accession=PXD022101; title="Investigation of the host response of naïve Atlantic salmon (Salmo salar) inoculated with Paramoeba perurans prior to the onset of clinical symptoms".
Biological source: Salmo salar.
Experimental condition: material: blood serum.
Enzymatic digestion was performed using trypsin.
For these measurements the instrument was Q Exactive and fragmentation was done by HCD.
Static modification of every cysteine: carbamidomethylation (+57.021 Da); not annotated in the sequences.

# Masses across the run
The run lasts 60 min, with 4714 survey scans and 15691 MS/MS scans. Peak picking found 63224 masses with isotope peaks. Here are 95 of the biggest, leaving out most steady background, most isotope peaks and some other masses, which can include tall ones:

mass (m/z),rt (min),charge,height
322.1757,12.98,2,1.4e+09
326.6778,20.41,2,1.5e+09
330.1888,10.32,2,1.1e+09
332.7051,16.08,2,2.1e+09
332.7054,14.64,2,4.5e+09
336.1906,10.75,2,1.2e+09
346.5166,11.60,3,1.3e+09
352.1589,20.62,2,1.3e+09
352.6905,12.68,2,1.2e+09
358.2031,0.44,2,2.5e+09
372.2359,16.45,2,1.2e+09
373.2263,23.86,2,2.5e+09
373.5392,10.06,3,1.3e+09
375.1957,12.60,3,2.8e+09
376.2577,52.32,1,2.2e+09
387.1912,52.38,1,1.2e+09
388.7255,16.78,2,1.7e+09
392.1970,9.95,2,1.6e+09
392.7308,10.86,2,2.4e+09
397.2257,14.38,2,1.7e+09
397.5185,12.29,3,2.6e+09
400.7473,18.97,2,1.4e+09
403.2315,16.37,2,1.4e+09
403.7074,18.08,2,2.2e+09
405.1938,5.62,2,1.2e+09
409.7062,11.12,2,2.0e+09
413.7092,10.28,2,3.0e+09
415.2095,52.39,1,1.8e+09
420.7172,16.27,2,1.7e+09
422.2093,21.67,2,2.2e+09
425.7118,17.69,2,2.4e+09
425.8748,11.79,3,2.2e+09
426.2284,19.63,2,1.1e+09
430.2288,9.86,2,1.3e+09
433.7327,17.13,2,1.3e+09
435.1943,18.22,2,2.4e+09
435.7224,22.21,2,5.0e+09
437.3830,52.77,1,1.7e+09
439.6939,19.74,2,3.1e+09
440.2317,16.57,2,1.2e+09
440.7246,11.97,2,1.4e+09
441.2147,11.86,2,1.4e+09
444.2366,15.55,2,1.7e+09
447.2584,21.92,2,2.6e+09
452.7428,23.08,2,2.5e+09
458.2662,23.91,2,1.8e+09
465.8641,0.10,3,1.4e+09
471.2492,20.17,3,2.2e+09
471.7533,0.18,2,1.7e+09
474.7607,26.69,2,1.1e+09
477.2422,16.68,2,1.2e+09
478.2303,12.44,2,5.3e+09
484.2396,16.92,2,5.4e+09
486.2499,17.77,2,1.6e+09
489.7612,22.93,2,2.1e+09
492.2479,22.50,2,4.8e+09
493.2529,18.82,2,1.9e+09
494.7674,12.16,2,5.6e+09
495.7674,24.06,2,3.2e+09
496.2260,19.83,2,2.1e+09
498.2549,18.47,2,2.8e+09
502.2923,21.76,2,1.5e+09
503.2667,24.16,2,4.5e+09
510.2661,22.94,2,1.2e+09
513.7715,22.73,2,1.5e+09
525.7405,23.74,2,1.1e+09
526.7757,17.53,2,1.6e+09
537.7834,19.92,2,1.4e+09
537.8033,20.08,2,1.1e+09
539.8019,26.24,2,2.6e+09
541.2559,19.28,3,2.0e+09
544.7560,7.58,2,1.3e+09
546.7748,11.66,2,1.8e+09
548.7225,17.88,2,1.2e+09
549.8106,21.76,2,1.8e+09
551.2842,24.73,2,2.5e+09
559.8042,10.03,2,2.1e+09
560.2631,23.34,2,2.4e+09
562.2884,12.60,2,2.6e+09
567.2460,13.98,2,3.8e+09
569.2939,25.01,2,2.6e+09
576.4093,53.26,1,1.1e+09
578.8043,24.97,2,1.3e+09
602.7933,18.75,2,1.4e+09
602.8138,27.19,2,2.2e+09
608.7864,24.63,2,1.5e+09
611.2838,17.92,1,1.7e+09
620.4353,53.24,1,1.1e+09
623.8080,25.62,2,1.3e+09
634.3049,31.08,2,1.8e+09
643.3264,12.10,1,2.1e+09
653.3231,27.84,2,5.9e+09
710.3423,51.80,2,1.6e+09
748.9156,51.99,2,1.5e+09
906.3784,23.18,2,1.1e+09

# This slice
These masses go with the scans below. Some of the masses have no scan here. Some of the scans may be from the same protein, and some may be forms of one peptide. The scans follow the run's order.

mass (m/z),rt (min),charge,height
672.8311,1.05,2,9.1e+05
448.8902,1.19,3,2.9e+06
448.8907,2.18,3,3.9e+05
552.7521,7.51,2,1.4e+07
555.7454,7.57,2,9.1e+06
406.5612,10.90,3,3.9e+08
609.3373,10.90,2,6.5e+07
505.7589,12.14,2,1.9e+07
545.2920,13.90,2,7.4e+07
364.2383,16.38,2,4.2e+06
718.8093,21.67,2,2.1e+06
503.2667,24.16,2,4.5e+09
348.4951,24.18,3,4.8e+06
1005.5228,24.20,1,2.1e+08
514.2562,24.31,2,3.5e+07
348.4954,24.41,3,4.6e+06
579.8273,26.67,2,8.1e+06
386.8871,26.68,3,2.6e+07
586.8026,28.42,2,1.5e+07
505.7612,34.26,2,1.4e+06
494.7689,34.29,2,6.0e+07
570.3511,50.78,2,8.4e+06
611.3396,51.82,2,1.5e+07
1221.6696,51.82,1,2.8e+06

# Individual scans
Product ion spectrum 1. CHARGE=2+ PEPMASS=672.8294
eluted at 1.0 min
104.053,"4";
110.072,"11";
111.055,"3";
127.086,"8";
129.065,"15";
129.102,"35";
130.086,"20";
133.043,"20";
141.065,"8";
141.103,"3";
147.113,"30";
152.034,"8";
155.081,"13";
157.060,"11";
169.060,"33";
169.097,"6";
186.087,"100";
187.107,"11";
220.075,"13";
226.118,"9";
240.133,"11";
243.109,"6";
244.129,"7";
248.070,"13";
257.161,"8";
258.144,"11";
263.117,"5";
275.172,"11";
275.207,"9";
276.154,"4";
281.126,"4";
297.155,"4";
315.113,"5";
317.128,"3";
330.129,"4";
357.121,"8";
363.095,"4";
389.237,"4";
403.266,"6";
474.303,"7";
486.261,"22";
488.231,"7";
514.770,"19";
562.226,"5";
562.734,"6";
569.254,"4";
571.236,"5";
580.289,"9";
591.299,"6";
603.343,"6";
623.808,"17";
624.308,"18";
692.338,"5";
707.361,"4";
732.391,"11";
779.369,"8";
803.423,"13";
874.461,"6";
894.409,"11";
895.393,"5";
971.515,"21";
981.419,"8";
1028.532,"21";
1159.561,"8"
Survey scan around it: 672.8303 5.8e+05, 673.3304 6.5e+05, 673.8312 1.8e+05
Peak annotations:
147.113	y1
275.172	y2
403.266	y3
474.303	y4
603.343	y5
732.391	y6
803.423	y7
874.461	y8
971.515	y9
486.261	y9²⁺
1028.532	y10
514.770	y10²⁺
1159.561	y11
580.289	y11²⁺
186.087	b2
317.128	b3
129.102	y1-H2O
130.086	y1-NH3
257.161	y2-H2O
258.144	y2-NH3
169.060	b2-NH3
357.121	b4-NH3
127.086	int GP-CO
141.103	int PA-CO
155.081	int GP
169.097	int PA
226.118	int GPA
240.133	int PAA
297.155	int GPAA
330.129	int AEE
569.254	int PAAEEA
104.053	imm M
Interpretation: GQMGPAAEEAKQK, near certain, 99%

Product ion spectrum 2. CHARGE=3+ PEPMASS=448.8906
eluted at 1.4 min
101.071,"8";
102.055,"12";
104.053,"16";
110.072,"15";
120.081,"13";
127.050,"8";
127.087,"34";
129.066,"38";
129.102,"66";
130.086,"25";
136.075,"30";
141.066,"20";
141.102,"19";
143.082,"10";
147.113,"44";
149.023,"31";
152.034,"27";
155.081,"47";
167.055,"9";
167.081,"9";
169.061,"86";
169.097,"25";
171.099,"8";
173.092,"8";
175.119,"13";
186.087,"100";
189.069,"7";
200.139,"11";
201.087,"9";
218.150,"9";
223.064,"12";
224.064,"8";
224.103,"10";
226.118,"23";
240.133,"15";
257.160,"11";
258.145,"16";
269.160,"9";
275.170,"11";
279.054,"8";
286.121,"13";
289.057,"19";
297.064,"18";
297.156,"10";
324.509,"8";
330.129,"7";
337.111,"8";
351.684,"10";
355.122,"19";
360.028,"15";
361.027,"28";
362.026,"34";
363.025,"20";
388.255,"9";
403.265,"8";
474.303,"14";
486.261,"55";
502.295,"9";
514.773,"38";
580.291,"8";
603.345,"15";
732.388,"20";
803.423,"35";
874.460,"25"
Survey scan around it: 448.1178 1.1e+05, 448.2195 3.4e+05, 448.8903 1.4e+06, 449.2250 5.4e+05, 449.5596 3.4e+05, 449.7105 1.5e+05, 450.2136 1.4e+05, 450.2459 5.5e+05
The same neutral mass as scan 1, in a different charge state and at about the same time. Shared peaks include that scan's y4, y5, y6, y7, y8, y9²⁺, y10²⁺ and y11²⁺.
Peak annotations:
147.113	y1
275.170	y2
403.265	y3
474.303	y4
603.345	y5
732.388	y6
803.423	y7
874.460	y8
486.261	y9²⁺
514.773	y10²⁺
580.291	y11²⁺
186.087	b2
129.102	y1-H2O
130.086	y1-NH3
257.160	y2-H2O
258.145	y2-NH3
169.061	b2-NH3
226.118	int GPA
240.133	int PAA
286.121	int MGP
297.156	int GPAA
330.129	int AEE
101.071	imm Q
102.055	imm E
104.053	imm M
Interpretation: GQMGPAAEEAKQK, near certain, 99%

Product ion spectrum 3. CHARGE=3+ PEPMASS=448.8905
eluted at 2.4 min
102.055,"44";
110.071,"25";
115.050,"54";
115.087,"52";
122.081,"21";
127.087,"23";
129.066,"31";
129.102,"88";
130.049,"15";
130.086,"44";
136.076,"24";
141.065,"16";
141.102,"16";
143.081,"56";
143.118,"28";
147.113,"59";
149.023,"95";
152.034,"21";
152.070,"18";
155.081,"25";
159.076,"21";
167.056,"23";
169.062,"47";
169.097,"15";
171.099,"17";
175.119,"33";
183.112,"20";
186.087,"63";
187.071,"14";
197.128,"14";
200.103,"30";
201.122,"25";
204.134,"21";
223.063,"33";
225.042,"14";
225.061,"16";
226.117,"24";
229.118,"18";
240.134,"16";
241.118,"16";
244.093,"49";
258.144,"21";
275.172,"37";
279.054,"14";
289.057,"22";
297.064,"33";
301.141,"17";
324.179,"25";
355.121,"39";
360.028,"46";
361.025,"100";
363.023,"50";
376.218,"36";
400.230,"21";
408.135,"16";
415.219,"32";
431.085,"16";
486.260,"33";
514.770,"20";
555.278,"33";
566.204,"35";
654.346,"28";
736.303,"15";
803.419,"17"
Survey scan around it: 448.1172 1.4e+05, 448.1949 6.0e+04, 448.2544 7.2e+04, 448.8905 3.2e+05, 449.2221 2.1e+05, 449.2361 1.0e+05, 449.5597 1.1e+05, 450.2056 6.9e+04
Same precursor as scan 2. The peaks in common include that scan's b2, y1, y2, y7, y9²⁺ and y10²⁺.
Peak annotations:
147.113	y1
275.172	y2
803.419	y7
486.260	y9²⁺
514.770	y10²⁺
186.087	b2
129.102	y1-H2O
130.086	y1-NH3
258.144	y2-NH3
169.062	b2-NH3
102.055	imm E
Interpretation: GQMGPAAEEAKQK, near certain, 99%

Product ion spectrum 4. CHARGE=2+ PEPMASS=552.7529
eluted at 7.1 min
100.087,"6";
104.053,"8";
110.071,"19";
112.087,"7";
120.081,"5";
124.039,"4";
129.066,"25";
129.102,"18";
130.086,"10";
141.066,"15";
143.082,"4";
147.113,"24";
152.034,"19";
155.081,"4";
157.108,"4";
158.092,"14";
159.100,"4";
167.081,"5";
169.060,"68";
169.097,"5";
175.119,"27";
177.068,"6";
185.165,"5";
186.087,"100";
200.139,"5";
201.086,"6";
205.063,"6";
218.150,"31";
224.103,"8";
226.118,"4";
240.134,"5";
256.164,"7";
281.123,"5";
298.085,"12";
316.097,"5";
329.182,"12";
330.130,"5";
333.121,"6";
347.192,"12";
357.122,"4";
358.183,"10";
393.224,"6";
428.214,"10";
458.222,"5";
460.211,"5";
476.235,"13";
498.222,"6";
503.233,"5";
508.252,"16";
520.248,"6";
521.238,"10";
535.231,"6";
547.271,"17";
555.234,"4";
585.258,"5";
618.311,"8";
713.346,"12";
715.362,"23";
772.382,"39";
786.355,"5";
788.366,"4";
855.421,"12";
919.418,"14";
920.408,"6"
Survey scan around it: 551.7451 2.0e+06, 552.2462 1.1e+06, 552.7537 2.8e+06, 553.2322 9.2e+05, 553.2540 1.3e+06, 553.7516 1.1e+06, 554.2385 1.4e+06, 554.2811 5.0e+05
Against scan 1, the neutral mass is about 240.15 Da lighter. The peaks in common include scan 1's b2 and y1. Moved by the same mass, divided by the ion's charge: that scan's y11 to 919.418 (y9 here), y11²⁺ to 460.211 (y9²⁺ here).
Peak annotations:
147.113	y1
218.150	y2
347.192	y3
476.235	y4
547.271	y5
618.311	y6
715.362	y7
358.183	y7²⁺
772.382	y8
919.418	y9
460.211	y9²⁺
186.087	b2
333.121	b3
129.102	y1-H2O
130.086	y1-NH3
200.139	y2-H2O
329.182	y3-H2O
458.222	y4-H2O
855.421	y9-CH4SO
428.214	y9-CH4SO²⁺
169.060	b2-NH3
316.097	b3-NH3
158.092	a2
143.082	int AA
155.081	int GP
169.097	int PA
177.068	int M(+15.99)G-CO
201.086	int AE
205.063	int M(+15.99)G
226.118	int GPA
240.134	int PAA
330.130	int AEE
498.222	int PAAEE
104.053	imm M
Interpretation: GQM(+15.99)GPAAEEAK, near certain, 99%

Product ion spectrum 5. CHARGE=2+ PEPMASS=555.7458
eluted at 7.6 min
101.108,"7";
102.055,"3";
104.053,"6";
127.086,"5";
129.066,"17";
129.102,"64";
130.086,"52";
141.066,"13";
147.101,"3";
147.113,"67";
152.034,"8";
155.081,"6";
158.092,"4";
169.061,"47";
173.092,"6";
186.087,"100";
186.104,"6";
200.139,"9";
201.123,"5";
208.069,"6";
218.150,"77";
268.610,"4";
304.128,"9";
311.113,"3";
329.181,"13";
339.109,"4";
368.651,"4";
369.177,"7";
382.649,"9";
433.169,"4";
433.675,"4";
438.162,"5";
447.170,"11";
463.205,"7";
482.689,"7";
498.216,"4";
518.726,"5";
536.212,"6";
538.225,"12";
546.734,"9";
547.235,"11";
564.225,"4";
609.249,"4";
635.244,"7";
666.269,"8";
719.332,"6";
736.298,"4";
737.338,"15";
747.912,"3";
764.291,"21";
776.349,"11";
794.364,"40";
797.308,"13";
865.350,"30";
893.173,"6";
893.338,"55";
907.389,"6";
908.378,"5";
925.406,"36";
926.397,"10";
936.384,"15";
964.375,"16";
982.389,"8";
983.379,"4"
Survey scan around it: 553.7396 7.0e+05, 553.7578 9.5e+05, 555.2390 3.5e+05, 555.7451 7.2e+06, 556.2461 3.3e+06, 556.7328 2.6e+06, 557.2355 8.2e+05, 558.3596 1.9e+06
Against scan 4, this peptide measures about 5.99 Da heavier. The peaks in common include scan 4's b2, y1 and y2. Shifted by that mass, divided by the ion's charge: scan 4's y9 to 925.406, y9²⁺ to 463.205.
Peak annotations:
147.113	y1
218.150	y2
369.177	y3
498.216	y4
737.338	y7
794.364	y8
925.406	y9
463.205	y9²⁺
186.087	b2
893.338	b9
964.375	b10
129.102	y1-H2O
130.086	y1-NH3
200.139	y2-H2O
201.123	y2-NH3
719.332	y7-H2O
776.349	y8-H2O
907.389	y9-H2O
908.378	y9-NH3
518.726	y10-NH3²⁺
169.061	b2-NH3
158.092	a2
865.350	a9
936.384	a10
546.734	p-H2O²⁺
547.235	p-NH3²⁺
127.086	int GP-CO
155.081	int GP
101.108	imm K
102.055	imm E
104.053	imm M
Interpretation: GQMGPAAEEAK, carrying a sodium ion in place of a proton (+21.982 Da) at an undetermined site, very likely, 90%

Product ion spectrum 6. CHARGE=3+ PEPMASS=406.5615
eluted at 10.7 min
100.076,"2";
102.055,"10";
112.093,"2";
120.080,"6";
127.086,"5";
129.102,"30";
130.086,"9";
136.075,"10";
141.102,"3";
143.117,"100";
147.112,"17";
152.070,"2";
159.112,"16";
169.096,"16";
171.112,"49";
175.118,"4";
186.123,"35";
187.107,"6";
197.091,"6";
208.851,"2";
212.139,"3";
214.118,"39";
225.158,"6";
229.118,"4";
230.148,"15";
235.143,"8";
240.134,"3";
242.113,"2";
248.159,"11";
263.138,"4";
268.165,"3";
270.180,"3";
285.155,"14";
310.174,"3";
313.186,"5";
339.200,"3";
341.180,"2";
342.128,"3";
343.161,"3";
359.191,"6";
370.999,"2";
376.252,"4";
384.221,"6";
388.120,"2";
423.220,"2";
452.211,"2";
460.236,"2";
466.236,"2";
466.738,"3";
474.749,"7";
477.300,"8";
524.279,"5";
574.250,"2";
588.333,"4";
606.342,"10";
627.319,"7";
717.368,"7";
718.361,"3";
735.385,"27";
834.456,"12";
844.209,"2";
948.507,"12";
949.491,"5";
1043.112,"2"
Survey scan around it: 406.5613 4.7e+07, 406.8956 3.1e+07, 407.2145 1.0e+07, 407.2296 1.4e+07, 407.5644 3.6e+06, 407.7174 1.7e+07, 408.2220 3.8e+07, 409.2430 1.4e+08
Peak annotations:
147.112	y1
248.159	y2
376.252	y3
477.300	y4
606.342	y5
735.385	y6
834.456	y7
474.749	y8²⁺
171.112	b2
270.180	b3
384.221	b4
129.102	y1-H2O
130.086	y1-NH3
230.148	y2-H2O
588.333	y5-H2O
717.368	y6-H2O
718.361	y6-NH3
359.191	y6-H2O²⁺
466.236	y8-NH3²⁺
143.117	a2
186.123	int VN-CO
214.118	int VN
229.118	int VE
285.155	int AVN
313.186	int VNV
343.161	int NVE
460.236	int ETKT
102.055	imm E
466.738	y8-NH3²⁺ iso1
Interpretation: VAVNVEETKTK, near certain, 99%

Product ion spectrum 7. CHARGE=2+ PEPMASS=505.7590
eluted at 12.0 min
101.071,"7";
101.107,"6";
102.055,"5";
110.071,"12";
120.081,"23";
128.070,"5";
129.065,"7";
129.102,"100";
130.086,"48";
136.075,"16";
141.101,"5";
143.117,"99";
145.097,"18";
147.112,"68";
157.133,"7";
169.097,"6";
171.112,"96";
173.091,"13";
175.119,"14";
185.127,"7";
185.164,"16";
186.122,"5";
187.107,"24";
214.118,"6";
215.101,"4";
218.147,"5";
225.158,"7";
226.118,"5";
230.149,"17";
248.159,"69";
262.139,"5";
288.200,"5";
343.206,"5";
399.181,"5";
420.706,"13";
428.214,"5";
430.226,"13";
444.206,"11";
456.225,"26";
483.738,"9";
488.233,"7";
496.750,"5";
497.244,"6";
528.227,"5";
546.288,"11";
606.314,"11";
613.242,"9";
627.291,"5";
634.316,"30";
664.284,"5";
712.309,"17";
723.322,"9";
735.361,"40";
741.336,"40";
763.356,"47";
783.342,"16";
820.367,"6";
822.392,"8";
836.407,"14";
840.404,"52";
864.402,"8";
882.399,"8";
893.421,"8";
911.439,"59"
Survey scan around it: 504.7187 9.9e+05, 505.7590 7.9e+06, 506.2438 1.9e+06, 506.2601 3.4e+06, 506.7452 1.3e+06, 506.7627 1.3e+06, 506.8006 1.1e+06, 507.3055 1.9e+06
Compared with scan 6, this peptide measures about 207.16 Da lighter. Shared peaks include that scan's b2, y1 and y2. Moved by the same mass: scan 6's y5 to 399.181 (y3 here), y6 to 528.227 (y4 here), y7 to 627.291 (y5 here).
Peak annotations:
147.112	y1
248.159	y2
399.181	y3
528.227	y4
627.291	y5
741.336	y6
840.404	y7
420.706	y7²⁺
911.439	y8
456.225	y8²⁺
171.112	b2
763.356	b7
864.402	b8
129.102	y1-H2O
130.086	y1-NH3
230.149	y2-H2O
723.322	y6-H2O
822.392	y7-H2O
143.117	a2
735.361	a7
836.407	a8
496.750	p-H2O²⁺
497.244	p-NH3²⁺
186.122	int VN-CO
214.118	int VN
101.107	imm K
102.055	imm E
Interpretation: VAVNVEETK with a sodium ion in place of a proton (+21.982 Da) (unlocalised), very likely, 90%

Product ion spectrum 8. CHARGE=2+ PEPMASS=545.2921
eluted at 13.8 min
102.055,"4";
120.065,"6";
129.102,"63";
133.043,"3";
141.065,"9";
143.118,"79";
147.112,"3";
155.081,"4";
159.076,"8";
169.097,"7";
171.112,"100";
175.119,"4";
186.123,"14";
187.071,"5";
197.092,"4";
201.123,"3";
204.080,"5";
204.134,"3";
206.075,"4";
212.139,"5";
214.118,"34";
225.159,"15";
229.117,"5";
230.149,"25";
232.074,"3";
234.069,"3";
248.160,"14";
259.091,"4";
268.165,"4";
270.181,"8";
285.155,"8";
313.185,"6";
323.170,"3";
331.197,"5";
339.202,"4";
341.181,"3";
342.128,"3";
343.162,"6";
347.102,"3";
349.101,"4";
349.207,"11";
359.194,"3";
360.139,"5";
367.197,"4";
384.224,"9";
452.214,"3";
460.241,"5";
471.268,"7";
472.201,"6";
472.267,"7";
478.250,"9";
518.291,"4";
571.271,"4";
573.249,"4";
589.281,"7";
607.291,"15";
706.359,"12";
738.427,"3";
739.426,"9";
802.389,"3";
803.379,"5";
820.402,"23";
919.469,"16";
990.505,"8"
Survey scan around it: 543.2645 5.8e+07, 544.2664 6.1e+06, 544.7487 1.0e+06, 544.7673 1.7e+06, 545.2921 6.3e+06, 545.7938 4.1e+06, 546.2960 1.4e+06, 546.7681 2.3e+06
Relative to scan 6, the neutral mass is about 128.09 Da lighter. Recurring here: scan 6's b2, b3 and b4. Moved by the same mass: scan 6's y2 to 120.065 (y1 here), y3 to 248.160 (y2 here), y4 to 349.207 (y3 here), y5 to 478.250 (y4 here), y6 to 607.291 (y5 here).
Peak annotations:
120.065	y1
248.160	y2
349.207	y3
478.250	y4
607.291	y5
706.359	y6
820.402	y7
919.469	y8
460.241	y8²⁺
990.505	y9
171.112	b2
270.181	b3
384.224	b4
102.055	y1-H2O
230.149	y2-H2O
331.197	y3-H2O
589.281	y5-H2O
802.389	y7-H2O
803.379	y7-NH3
367.197	b4-NH3
143.118	a2
186.123	int VN-CO
201.123	int VE-CO
214.118	int VN
229.117	int VE
259.091	int EE
285.155	int AVN
313.185	int VNV
341.181	int ETK-H2O
342.128	int EET-H2O
343.162	int NVE
359.194	int ETK
360.139	int EET
472.201	int NVEE
Interpretation: VAVNVEETKT, near certain, 99%

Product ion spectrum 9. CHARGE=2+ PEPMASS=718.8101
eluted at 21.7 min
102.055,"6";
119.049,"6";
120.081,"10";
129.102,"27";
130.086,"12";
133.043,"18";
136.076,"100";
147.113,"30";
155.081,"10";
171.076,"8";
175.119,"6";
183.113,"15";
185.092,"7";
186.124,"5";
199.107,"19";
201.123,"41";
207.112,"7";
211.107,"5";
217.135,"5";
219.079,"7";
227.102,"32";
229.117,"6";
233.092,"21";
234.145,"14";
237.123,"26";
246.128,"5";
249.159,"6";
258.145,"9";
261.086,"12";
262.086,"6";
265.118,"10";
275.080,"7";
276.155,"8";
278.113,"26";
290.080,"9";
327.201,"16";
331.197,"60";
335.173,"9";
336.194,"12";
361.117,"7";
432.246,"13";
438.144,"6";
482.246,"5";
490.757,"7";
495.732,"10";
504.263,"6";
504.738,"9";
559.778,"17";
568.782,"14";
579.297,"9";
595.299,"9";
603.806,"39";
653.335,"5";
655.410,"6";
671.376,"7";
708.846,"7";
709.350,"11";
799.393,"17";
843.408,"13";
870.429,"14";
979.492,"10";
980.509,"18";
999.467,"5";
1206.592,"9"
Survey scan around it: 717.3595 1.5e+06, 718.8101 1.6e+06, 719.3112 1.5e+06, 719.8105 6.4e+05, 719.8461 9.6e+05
Peak annotations:
147.113	y1
234.145	y2
331.197	y3
432.246	y4
595.299	y5
799.393	y7
870.429	y8
999.467	y9
278.113	b2
438.144	b3
129.102	y1-H2O
130.086	y1-NH3
261.086	b2-NH3
361.117	int CEA
102.055	imm E
120.081	imm F
133.043	imm C(cam)
136.076	imm Y
Interpretation: YNCEAGFYTPSK, near certain, 99%

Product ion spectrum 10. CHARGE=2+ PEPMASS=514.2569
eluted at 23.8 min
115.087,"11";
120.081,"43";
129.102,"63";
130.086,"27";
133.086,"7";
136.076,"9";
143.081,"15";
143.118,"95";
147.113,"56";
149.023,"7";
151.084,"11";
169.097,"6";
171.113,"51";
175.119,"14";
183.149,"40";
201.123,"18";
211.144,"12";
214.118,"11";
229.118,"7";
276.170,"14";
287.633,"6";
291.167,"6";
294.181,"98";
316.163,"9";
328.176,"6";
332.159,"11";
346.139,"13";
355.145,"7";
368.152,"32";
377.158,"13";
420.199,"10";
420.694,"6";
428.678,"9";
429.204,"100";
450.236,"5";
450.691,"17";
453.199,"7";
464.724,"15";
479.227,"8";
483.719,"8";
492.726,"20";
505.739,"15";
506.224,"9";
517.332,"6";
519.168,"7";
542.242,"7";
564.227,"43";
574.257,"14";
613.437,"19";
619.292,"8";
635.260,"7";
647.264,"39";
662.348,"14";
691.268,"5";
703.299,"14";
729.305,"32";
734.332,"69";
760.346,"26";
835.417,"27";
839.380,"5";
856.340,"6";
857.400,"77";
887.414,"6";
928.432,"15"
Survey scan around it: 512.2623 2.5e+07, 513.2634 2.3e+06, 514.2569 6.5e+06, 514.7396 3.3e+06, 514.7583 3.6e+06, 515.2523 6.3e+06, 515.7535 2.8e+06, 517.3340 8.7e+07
Peak annotations:
147.113	y1
294.181	y2
647.264	y5
760.346	y6
857.400	y7
429.204	y7²⁺
928.432	y8
464.724	y8²⁺
171.113	b2
734.332	b7
129.102	y1-H2O
130.086	y1-NH3
276.170	y2-H2O
420.199	y7-H2O²⁺
420.694	y7-NH3²⁺
143.118	a2
505.739	p-NH3²⁺
169.097	int AP
183.149	int PL-CO
201.123	int LS
211.144	int PL
564.227	int PLSED(+21.98)
120.081	imm F
Interpretation: VAPLSEDFK, carrying a sodium ion in place of a proton (+21.982 Da) at an undetermined site, very likely, 90%

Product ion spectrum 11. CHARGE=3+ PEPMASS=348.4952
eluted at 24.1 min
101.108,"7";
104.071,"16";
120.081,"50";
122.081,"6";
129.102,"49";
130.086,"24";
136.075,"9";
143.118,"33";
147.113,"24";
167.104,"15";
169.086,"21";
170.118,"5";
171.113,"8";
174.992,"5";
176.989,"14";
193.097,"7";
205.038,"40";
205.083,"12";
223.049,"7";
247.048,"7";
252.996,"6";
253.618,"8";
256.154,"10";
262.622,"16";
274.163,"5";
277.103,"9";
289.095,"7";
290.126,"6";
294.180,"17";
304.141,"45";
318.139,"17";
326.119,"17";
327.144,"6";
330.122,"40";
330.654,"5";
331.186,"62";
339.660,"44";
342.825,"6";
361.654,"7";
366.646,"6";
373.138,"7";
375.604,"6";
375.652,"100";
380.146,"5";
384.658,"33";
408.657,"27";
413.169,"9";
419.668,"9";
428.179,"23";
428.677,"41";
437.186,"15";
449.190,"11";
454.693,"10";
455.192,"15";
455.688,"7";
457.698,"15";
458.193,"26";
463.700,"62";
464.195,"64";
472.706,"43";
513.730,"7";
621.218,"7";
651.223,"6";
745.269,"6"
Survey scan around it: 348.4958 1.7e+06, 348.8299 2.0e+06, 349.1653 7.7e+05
Compared with scan 10, this peptide measures about 15.96 Da heavier. The peaks in common include scan 10's b2, y1 and y2. Shifted by that mass, divided by the ion's charge: scan 10's y7²⁺ to 437.186, y8²⁺ to 472.706.
Peak annotations:
147.113	y1
294.180	y2
437.186	y7²⁺
472.706	y8²⁺
171.113	b2
129.102	y1-H2O
130.086	y1-NH3
380.146	y6-NH3²⁺
428.179	y7-H2O²⁺
428.677	y7-NH3²⁺
463.700	y8-H2O²⁺
464.195	y8-NH3²⁺
143.118	a2
101.108	imm K
120.081	imm F
Interpretation: VAPLSEDFK and a calcium ion in place of two protons (+37.947 Da), position not fixed by the fragments, very likely, 90%

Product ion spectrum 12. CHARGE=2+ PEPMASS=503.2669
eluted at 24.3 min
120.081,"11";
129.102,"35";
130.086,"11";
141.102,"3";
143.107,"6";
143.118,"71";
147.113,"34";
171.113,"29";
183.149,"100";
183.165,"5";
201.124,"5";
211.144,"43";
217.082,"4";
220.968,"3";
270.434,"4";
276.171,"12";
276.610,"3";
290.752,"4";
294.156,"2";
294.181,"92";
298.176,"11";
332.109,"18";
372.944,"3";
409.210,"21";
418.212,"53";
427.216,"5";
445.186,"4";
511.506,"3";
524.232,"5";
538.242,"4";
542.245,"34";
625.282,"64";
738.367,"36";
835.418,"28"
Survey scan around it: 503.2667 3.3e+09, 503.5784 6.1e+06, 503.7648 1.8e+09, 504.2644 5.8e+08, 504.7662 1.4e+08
Compared with scan 10, the neutral mass is about 21.98 Da lighter. Shared peaks include scan 10's b2, y1 and y2. Moved by the same mass, divided by the ion's charge: scan 10's y5 to 625.282, y6 to 738.367, y7 to 835.418, y7²⁺ to 418.212.
Peak annotations:
147.113	y1
294.181	y2
409.210	y3
625.282	y5
738.367	y6
835.418	y7
418.212	y7²⁺
171.113	b2
129.102	y1-H2O
130.086	y1-NH3
276.171	y2-H2O
143.118	a2
183.149	int PL-CO
201.124	int LS
211.144	int PL
217.082	int SE
298.176	int PLS
332.109	int SED
427.216	int PLSE
542.245	int PLSED
120.081	imm F
Interpretation: VAPLSEDFK, near certain, 99%

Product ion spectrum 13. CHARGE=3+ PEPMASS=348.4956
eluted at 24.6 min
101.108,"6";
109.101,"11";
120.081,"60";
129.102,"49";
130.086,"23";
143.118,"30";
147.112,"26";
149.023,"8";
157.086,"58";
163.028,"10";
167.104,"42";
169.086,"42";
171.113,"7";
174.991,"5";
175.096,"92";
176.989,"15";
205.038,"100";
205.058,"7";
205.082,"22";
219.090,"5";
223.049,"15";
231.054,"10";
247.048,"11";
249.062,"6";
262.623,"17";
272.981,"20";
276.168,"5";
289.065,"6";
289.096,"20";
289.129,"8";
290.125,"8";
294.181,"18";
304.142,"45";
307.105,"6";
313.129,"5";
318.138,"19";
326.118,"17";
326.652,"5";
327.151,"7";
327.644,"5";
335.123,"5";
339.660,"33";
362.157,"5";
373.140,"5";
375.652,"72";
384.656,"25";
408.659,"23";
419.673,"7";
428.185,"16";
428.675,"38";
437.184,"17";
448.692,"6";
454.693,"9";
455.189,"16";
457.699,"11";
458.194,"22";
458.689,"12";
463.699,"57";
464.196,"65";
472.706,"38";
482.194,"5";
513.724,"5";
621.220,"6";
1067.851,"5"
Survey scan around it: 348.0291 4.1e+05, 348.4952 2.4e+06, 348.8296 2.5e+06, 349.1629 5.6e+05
Same precursor as scan 11. Recurring here: that scan's b2, y1, y2, y7²⁺ and y8²⁺.
Peak annotations:
147.112	y1
294.181	y2
437.184	y7²⁺
472.706	y8²⁺
171.113	b2
129.102	y1-H2O
130.086	y1-NH3
276.168	y2-H2O
428.185	y7-H2O²⁺
428.675	y7-NH3²⁺
463.699	y8-H2O²⁺
464.196	y8-NH3²⁺
143.118	a2
101.108	imm K
120.081	imm F
Interpretation: VAPLSEDFK, carrying a calcium ion in place of two protons (+37.947 Da) at an undetermined site, very likely, 90%

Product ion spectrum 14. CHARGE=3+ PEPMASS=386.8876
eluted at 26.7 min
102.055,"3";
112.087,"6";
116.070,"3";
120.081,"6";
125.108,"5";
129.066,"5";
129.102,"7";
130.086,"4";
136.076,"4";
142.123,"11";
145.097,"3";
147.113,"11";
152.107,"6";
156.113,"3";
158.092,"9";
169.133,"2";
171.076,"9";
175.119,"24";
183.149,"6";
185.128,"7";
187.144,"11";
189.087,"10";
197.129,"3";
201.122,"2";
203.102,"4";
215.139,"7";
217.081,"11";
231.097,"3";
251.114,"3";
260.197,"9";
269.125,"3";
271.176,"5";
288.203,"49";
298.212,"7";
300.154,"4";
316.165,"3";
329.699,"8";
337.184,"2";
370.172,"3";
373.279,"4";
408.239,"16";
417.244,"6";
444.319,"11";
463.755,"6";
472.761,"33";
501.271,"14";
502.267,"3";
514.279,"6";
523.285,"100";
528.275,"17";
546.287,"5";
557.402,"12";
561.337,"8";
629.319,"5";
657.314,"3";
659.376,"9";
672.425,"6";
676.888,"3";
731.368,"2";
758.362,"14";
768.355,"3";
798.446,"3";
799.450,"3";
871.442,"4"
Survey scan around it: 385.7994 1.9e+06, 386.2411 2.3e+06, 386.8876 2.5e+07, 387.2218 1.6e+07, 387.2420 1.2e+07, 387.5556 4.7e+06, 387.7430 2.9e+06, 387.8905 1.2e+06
Peak annotations:
175.119	y1
288.203	y2
417.244	y3
546.287	y4
659.376	y5
408.239	y6²⁺
472.761	y7²⁺
523.285	y8²⁺
215.139	b2
158.092	y1-NH3
271.176	y2-NH3
528.275	y4-H2O
798.446	y6-NH3
463.755	y7-H2O²⁺
514.279	y8-H2O²⁺
197.129	b2-H2O
187.144	a2
203.102	int TE-CO
231.097	int TE
102.055	imm E
112.087	imm R-NH3
Interpretation: LTERLEELR, near certain, 99%
Likely also present: TDIALLK [z=2] - y1 147.113, b2 217.081, y2 260.197, y3 373.279, y4 444.319, y5 557.402, y6 672.425

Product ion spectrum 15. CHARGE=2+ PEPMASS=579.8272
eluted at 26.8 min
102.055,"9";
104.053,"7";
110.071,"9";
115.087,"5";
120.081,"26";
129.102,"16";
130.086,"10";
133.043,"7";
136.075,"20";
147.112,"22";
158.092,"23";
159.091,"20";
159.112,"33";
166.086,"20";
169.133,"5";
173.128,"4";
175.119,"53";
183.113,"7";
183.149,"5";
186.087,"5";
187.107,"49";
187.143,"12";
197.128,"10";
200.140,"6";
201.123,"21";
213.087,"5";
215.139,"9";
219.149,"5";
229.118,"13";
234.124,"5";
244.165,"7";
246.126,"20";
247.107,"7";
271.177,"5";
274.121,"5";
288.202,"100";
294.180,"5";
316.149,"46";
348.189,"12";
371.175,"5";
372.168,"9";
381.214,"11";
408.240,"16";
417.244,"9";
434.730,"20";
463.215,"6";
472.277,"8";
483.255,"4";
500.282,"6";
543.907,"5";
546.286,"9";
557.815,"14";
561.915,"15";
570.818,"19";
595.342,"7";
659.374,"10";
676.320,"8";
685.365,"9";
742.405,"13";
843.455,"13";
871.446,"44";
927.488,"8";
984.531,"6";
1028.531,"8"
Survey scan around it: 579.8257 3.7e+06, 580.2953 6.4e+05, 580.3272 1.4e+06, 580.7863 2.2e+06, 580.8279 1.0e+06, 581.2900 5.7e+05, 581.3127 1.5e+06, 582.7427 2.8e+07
The same neutral mass as scan 14, in a different charge state and at about the same time. The peaks in common include scan 14's b2, y1, y2, y3, y4, y5 and y6²⁺.
Peak annotations:
175.119	y1
288.202	y2
417.244	y3
546.286	y4
659.374	y5
408.240	y6²⁺
215.139	b2
500.282	b4
742.405	b6
871.446	b7
984.531	b8
158.092	y1-NH3
271.177	y2-NH3
927.488	y7-NH3
1028.531	y8-NH3
197.128	b2-H2O
483.255	b4-NH3
187.143	a2
843.455	a7
570.818	p-H2O²⁺
102.055	imm E
Interpretation: LTERLEELR, near certain, 99%

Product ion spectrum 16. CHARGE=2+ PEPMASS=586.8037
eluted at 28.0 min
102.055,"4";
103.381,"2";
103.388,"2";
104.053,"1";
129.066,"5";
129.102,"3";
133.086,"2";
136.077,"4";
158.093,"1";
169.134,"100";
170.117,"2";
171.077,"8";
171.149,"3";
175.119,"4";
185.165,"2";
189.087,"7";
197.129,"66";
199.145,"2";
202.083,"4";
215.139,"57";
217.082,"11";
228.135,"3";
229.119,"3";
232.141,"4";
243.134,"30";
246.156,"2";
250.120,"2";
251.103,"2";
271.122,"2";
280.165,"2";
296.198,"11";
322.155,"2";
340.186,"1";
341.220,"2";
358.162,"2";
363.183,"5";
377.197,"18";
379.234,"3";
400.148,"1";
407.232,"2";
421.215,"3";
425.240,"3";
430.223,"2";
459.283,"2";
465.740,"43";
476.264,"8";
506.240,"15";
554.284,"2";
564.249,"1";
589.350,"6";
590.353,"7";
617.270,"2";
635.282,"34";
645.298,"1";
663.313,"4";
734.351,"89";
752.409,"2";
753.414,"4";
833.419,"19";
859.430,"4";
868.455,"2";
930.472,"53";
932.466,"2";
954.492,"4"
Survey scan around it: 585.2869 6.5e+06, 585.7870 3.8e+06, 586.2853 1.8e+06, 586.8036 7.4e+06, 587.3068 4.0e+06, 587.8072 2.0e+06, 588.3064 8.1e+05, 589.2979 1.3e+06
Peak annotations:
246.156	y2
377.197	y3
506.240	y4
635.282	y5
734.351	y6
833.419	y7
930.472	y8
465.740	y8²⁺
243.134	b2
340.186	b3
617.270	y5-H2O
215.139	a2
169.134	int PV-CO
171.149	int VV-CO
197.129	int PV
199.145	int VV
229.119	int VE
296.198	int PVV
358.162	int VEE
425.240	int EPVV
554.284	int PVVEE
102.055	imm E
104.053	imm M
Interpretation: IEPVVEEMRA, near certain, 99%

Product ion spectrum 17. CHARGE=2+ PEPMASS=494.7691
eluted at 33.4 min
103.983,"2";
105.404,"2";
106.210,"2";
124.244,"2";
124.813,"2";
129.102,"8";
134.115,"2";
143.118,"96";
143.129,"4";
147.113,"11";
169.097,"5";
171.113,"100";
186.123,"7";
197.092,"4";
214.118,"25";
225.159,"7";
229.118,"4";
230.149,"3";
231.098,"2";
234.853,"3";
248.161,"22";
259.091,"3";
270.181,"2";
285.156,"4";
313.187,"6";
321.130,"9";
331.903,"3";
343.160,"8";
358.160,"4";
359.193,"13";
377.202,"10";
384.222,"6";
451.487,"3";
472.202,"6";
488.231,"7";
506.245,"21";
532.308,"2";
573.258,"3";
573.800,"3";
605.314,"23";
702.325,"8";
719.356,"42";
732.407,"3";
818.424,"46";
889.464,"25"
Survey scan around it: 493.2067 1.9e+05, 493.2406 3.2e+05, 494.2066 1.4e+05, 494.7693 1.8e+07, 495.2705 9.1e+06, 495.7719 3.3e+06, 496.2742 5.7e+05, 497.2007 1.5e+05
Compared with scan 7, this peptide measures about 21.98 Da lighter. The peaks in common include that scan's b2, y1 and y2. Moved by the same mass: scan 7's y3 to 377.202, y4 to 506.245, y5 to 605.314, y6 to 719.356, y7 to 818.424.
Peak annotations:
147.113	y1
248.161	y2
377.202	y3
506.245	y4
605.314	y5
719.356	y6
818.424	y7
889.464	y8
171.113	b2
270.181	b3
384.222	b4
129.102	y1-H2O
230.149	y2-H2O
359.193	y3-H2O
488.231	y4-H2O
702.325	y6-NH3
143.118	a2
186.123	int VN-CO
214.118	int VN
229.118	int VE
231.098	int ET
259.091	int EE
285.156	int AVN
313.187	int VNV
343.160	int NVE
358.160	int VEE
472.202	int NVEE
Interpretation: VAVNVEETK, near certain, 99%

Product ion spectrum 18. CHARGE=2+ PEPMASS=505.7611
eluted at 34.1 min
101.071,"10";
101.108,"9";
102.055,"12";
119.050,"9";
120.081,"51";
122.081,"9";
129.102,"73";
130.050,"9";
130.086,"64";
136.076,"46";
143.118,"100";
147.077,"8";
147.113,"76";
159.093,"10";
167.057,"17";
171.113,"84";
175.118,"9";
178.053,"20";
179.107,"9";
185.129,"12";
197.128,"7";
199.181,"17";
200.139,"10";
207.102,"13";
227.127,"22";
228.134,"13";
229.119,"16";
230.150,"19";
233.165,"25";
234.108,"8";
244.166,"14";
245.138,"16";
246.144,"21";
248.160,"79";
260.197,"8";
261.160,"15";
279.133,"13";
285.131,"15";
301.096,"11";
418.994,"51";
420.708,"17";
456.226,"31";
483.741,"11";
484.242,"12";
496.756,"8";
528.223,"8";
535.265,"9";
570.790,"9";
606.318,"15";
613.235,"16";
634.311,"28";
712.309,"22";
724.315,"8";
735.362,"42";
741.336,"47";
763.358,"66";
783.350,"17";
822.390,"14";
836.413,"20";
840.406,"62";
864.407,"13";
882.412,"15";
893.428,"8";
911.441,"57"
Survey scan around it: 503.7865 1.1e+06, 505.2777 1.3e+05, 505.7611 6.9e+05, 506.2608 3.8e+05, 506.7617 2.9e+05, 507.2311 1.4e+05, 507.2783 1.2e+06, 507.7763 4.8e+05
Same precursor as scan 7, but 22 min later. The peaks in common include that scan's y1, y2, y4, y6, y7, y7²⁺, y8 and y8²⁺.
Peak annotations:
147.113	y1
248.160	y2
528.223	y4
741.336	y6
840.406	y7
420.708	y7²⁺
911.441	y8
456.226	y8²⁺
171.113	b2
763.358	b7
864.407	b8
129.102	y1-H2O
130.086	y1-NH3
230.150	y2-H2O
724.315	y6-NH3
822.390	y7-H2O
893.428	y8-H2O
143.118	a2
735.362	a7
836.413	a8
496.756	p-H2O²⁺
229.119	int VE
101.108	imm K
102.055	imm E
Interpretation: VAVNVEETK + a sodium ion in place of a proton (+21.982 Da) (site open), very likely, 90%

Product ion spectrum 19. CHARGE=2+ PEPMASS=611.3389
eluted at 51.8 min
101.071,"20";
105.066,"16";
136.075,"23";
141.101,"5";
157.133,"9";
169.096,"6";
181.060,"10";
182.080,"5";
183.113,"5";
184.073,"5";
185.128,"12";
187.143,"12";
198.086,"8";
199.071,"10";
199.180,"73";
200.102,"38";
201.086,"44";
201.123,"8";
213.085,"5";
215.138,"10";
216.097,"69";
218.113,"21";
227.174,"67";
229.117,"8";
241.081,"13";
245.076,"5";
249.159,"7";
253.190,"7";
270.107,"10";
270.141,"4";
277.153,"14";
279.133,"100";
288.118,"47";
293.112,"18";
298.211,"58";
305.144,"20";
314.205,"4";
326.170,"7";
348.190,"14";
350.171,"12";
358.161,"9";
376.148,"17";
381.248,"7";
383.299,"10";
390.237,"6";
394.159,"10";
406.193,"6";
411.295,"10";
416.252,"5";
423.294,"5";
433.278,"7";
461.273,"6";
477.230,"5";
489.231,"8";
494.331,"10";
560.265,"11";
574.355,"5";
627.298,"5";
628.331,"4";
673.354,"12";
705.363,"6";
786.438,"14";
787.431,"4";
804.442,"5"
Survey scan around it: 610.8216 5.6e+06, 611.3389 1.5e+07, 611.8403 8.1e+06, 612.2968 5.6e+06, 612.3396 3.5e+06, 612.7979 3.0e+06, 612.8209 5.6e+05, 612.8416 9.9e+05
Peak annotations:
218.113	y2
305.144	y3
227.174	b2
298.211	b3
411.295	b4
574.355	b5
804.442	b7
200.102	y2-H2O
201.086	y2-NH3
288.118	y3-NH3
786.438	b7-H2O
199.180	a2
383.299	a4
348.190	int ALY
376.148	int YET-H2O
394.159	int YET
406.193	int LYE
461.273	int LALY
477.230	int ALYE
101.071	imm Q
136.075	imm Y
Interpretation: LLALYETISQA, near certain, 99%

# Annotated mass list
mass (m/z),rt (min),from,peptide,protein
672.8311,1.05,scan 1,GQMGPAAEEAKQK,Apolipoprotein A-I isoform X1 (A0A1S3NQ06)
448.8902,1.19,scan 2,GQMGPAAEEAKQK,Apolipoprotein A-I isoform X1 (A0A1S3NQ06)
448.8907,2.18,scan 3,GQMGPAAEEAKQK,Apolipoprotein A-I isoform X1 (A0A1S3NQ06)
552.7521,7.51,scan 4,GQM(+15.99)GPAAEEAK,Apolipoprotein A-I isoform X1 (A0A1S3NQ06)
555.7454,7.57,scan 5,"GQMGPAAEEAK, carrying a sodium ion in place of a proton (+21.982 Da) at an undetermined site",Apolipoprotein A-I isoform X1 (A0A1S3NQ06)
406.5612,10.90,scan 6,VAVNVEETKTK,Apolipoprotein A-I isoform X1 (A0A1S3NQ06)
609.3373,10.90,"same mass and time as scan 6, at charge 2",VAVNVEETKTK,Apolipoprotein A-I isoform X1 (A0A1S3NQ06)
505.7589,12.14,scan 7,VAVNVEETK with a sodium ion in place of a proton (+21.982 Da) (unlocalised),Apolipoprotein A-I isoform X1 (A0A1S3NQ06)
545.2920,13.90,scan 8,VAVNVEETKT,Apolipoprotein A-I isoform X1 (A0A1S3NQ06)
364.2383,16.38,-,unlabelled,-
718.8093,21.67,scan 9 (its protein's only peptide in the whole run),YNCEAGFYTPSK,Natterin-3 (A0A1S3NMU0) (rests on one peptide)
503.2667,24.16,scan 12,VAPLSEDFK,Apolipoprotein A-I isoform X1 (A0A1S3NQ06)
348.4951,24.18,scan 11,VAPLSEDFK with a calcium ion in place of two protons (+37.947 Da) (unlocalised),Apolipoprotein A-I isoform X1 (A0A1S3NQ06)
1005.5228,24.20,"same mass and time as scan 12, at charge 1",VAPLSEDFK,Apolipoprotein A-I isoform X1 (A0A1S3NQ06)
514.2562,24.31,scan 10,"VAPLSEDFK and a sodium ion in place of a proton (+21.982 Da), position not fixed by the fragments",Apolipoprotein A-I isoform X1 (A0A1S3NQ06)
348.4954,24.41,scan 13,VAPLSEDFK with a calcium ion in place of two protons (+37.947 Da); the site is not settled,Apolipoprotein A-I isoform X1 (A0A1S3NQ06)
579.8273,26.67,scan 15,LTERLEELR,Apolipoprotein A-I isoform X1 (A0A1S3NQ06)
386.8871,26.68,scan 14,LTERLEELR,Apolipoprotein A-I isoform X1 (A0A1S3NQ06)
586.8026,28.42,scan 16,IEPVVEEMRA,Apolipoprotein A-I isoform X1 (A0A1S3NQ06)
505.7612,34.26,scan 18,"VAVNVEETK, carrying a sodium ion in place of a proton (+21.982 Da) at an undetermined site",Apolipoprotein A-I isoform X1 (A0A1S3NQ06)
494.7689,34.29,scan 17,VAVNVEETK,Apolipoprotein A-I isoform X1 (A0A1S3NQ06)
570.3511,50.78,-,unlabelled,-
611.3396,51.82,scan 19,LLALYETISQA,Apolipoprotein A-I isoform X1 (A0A1S3NQ06)
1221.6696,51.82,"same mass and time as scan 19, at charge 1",LLALYETISQA,Apolipoprotein A-I isoform X1 (A0A1S3NQ06)

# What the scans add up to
- Scans 1, 2, 3, 4, 5, 6, 7, 8, 10, 11, 12, 13, 14, 15, 16, 17, 18 and 19: 9 peptides of Apolipoprotein A-I isoform X1 (LOC100136573, A0A1S3NQ06). These scans cover residues 161-170, 172-182, 194-202 and 227-259 of its 262 residues.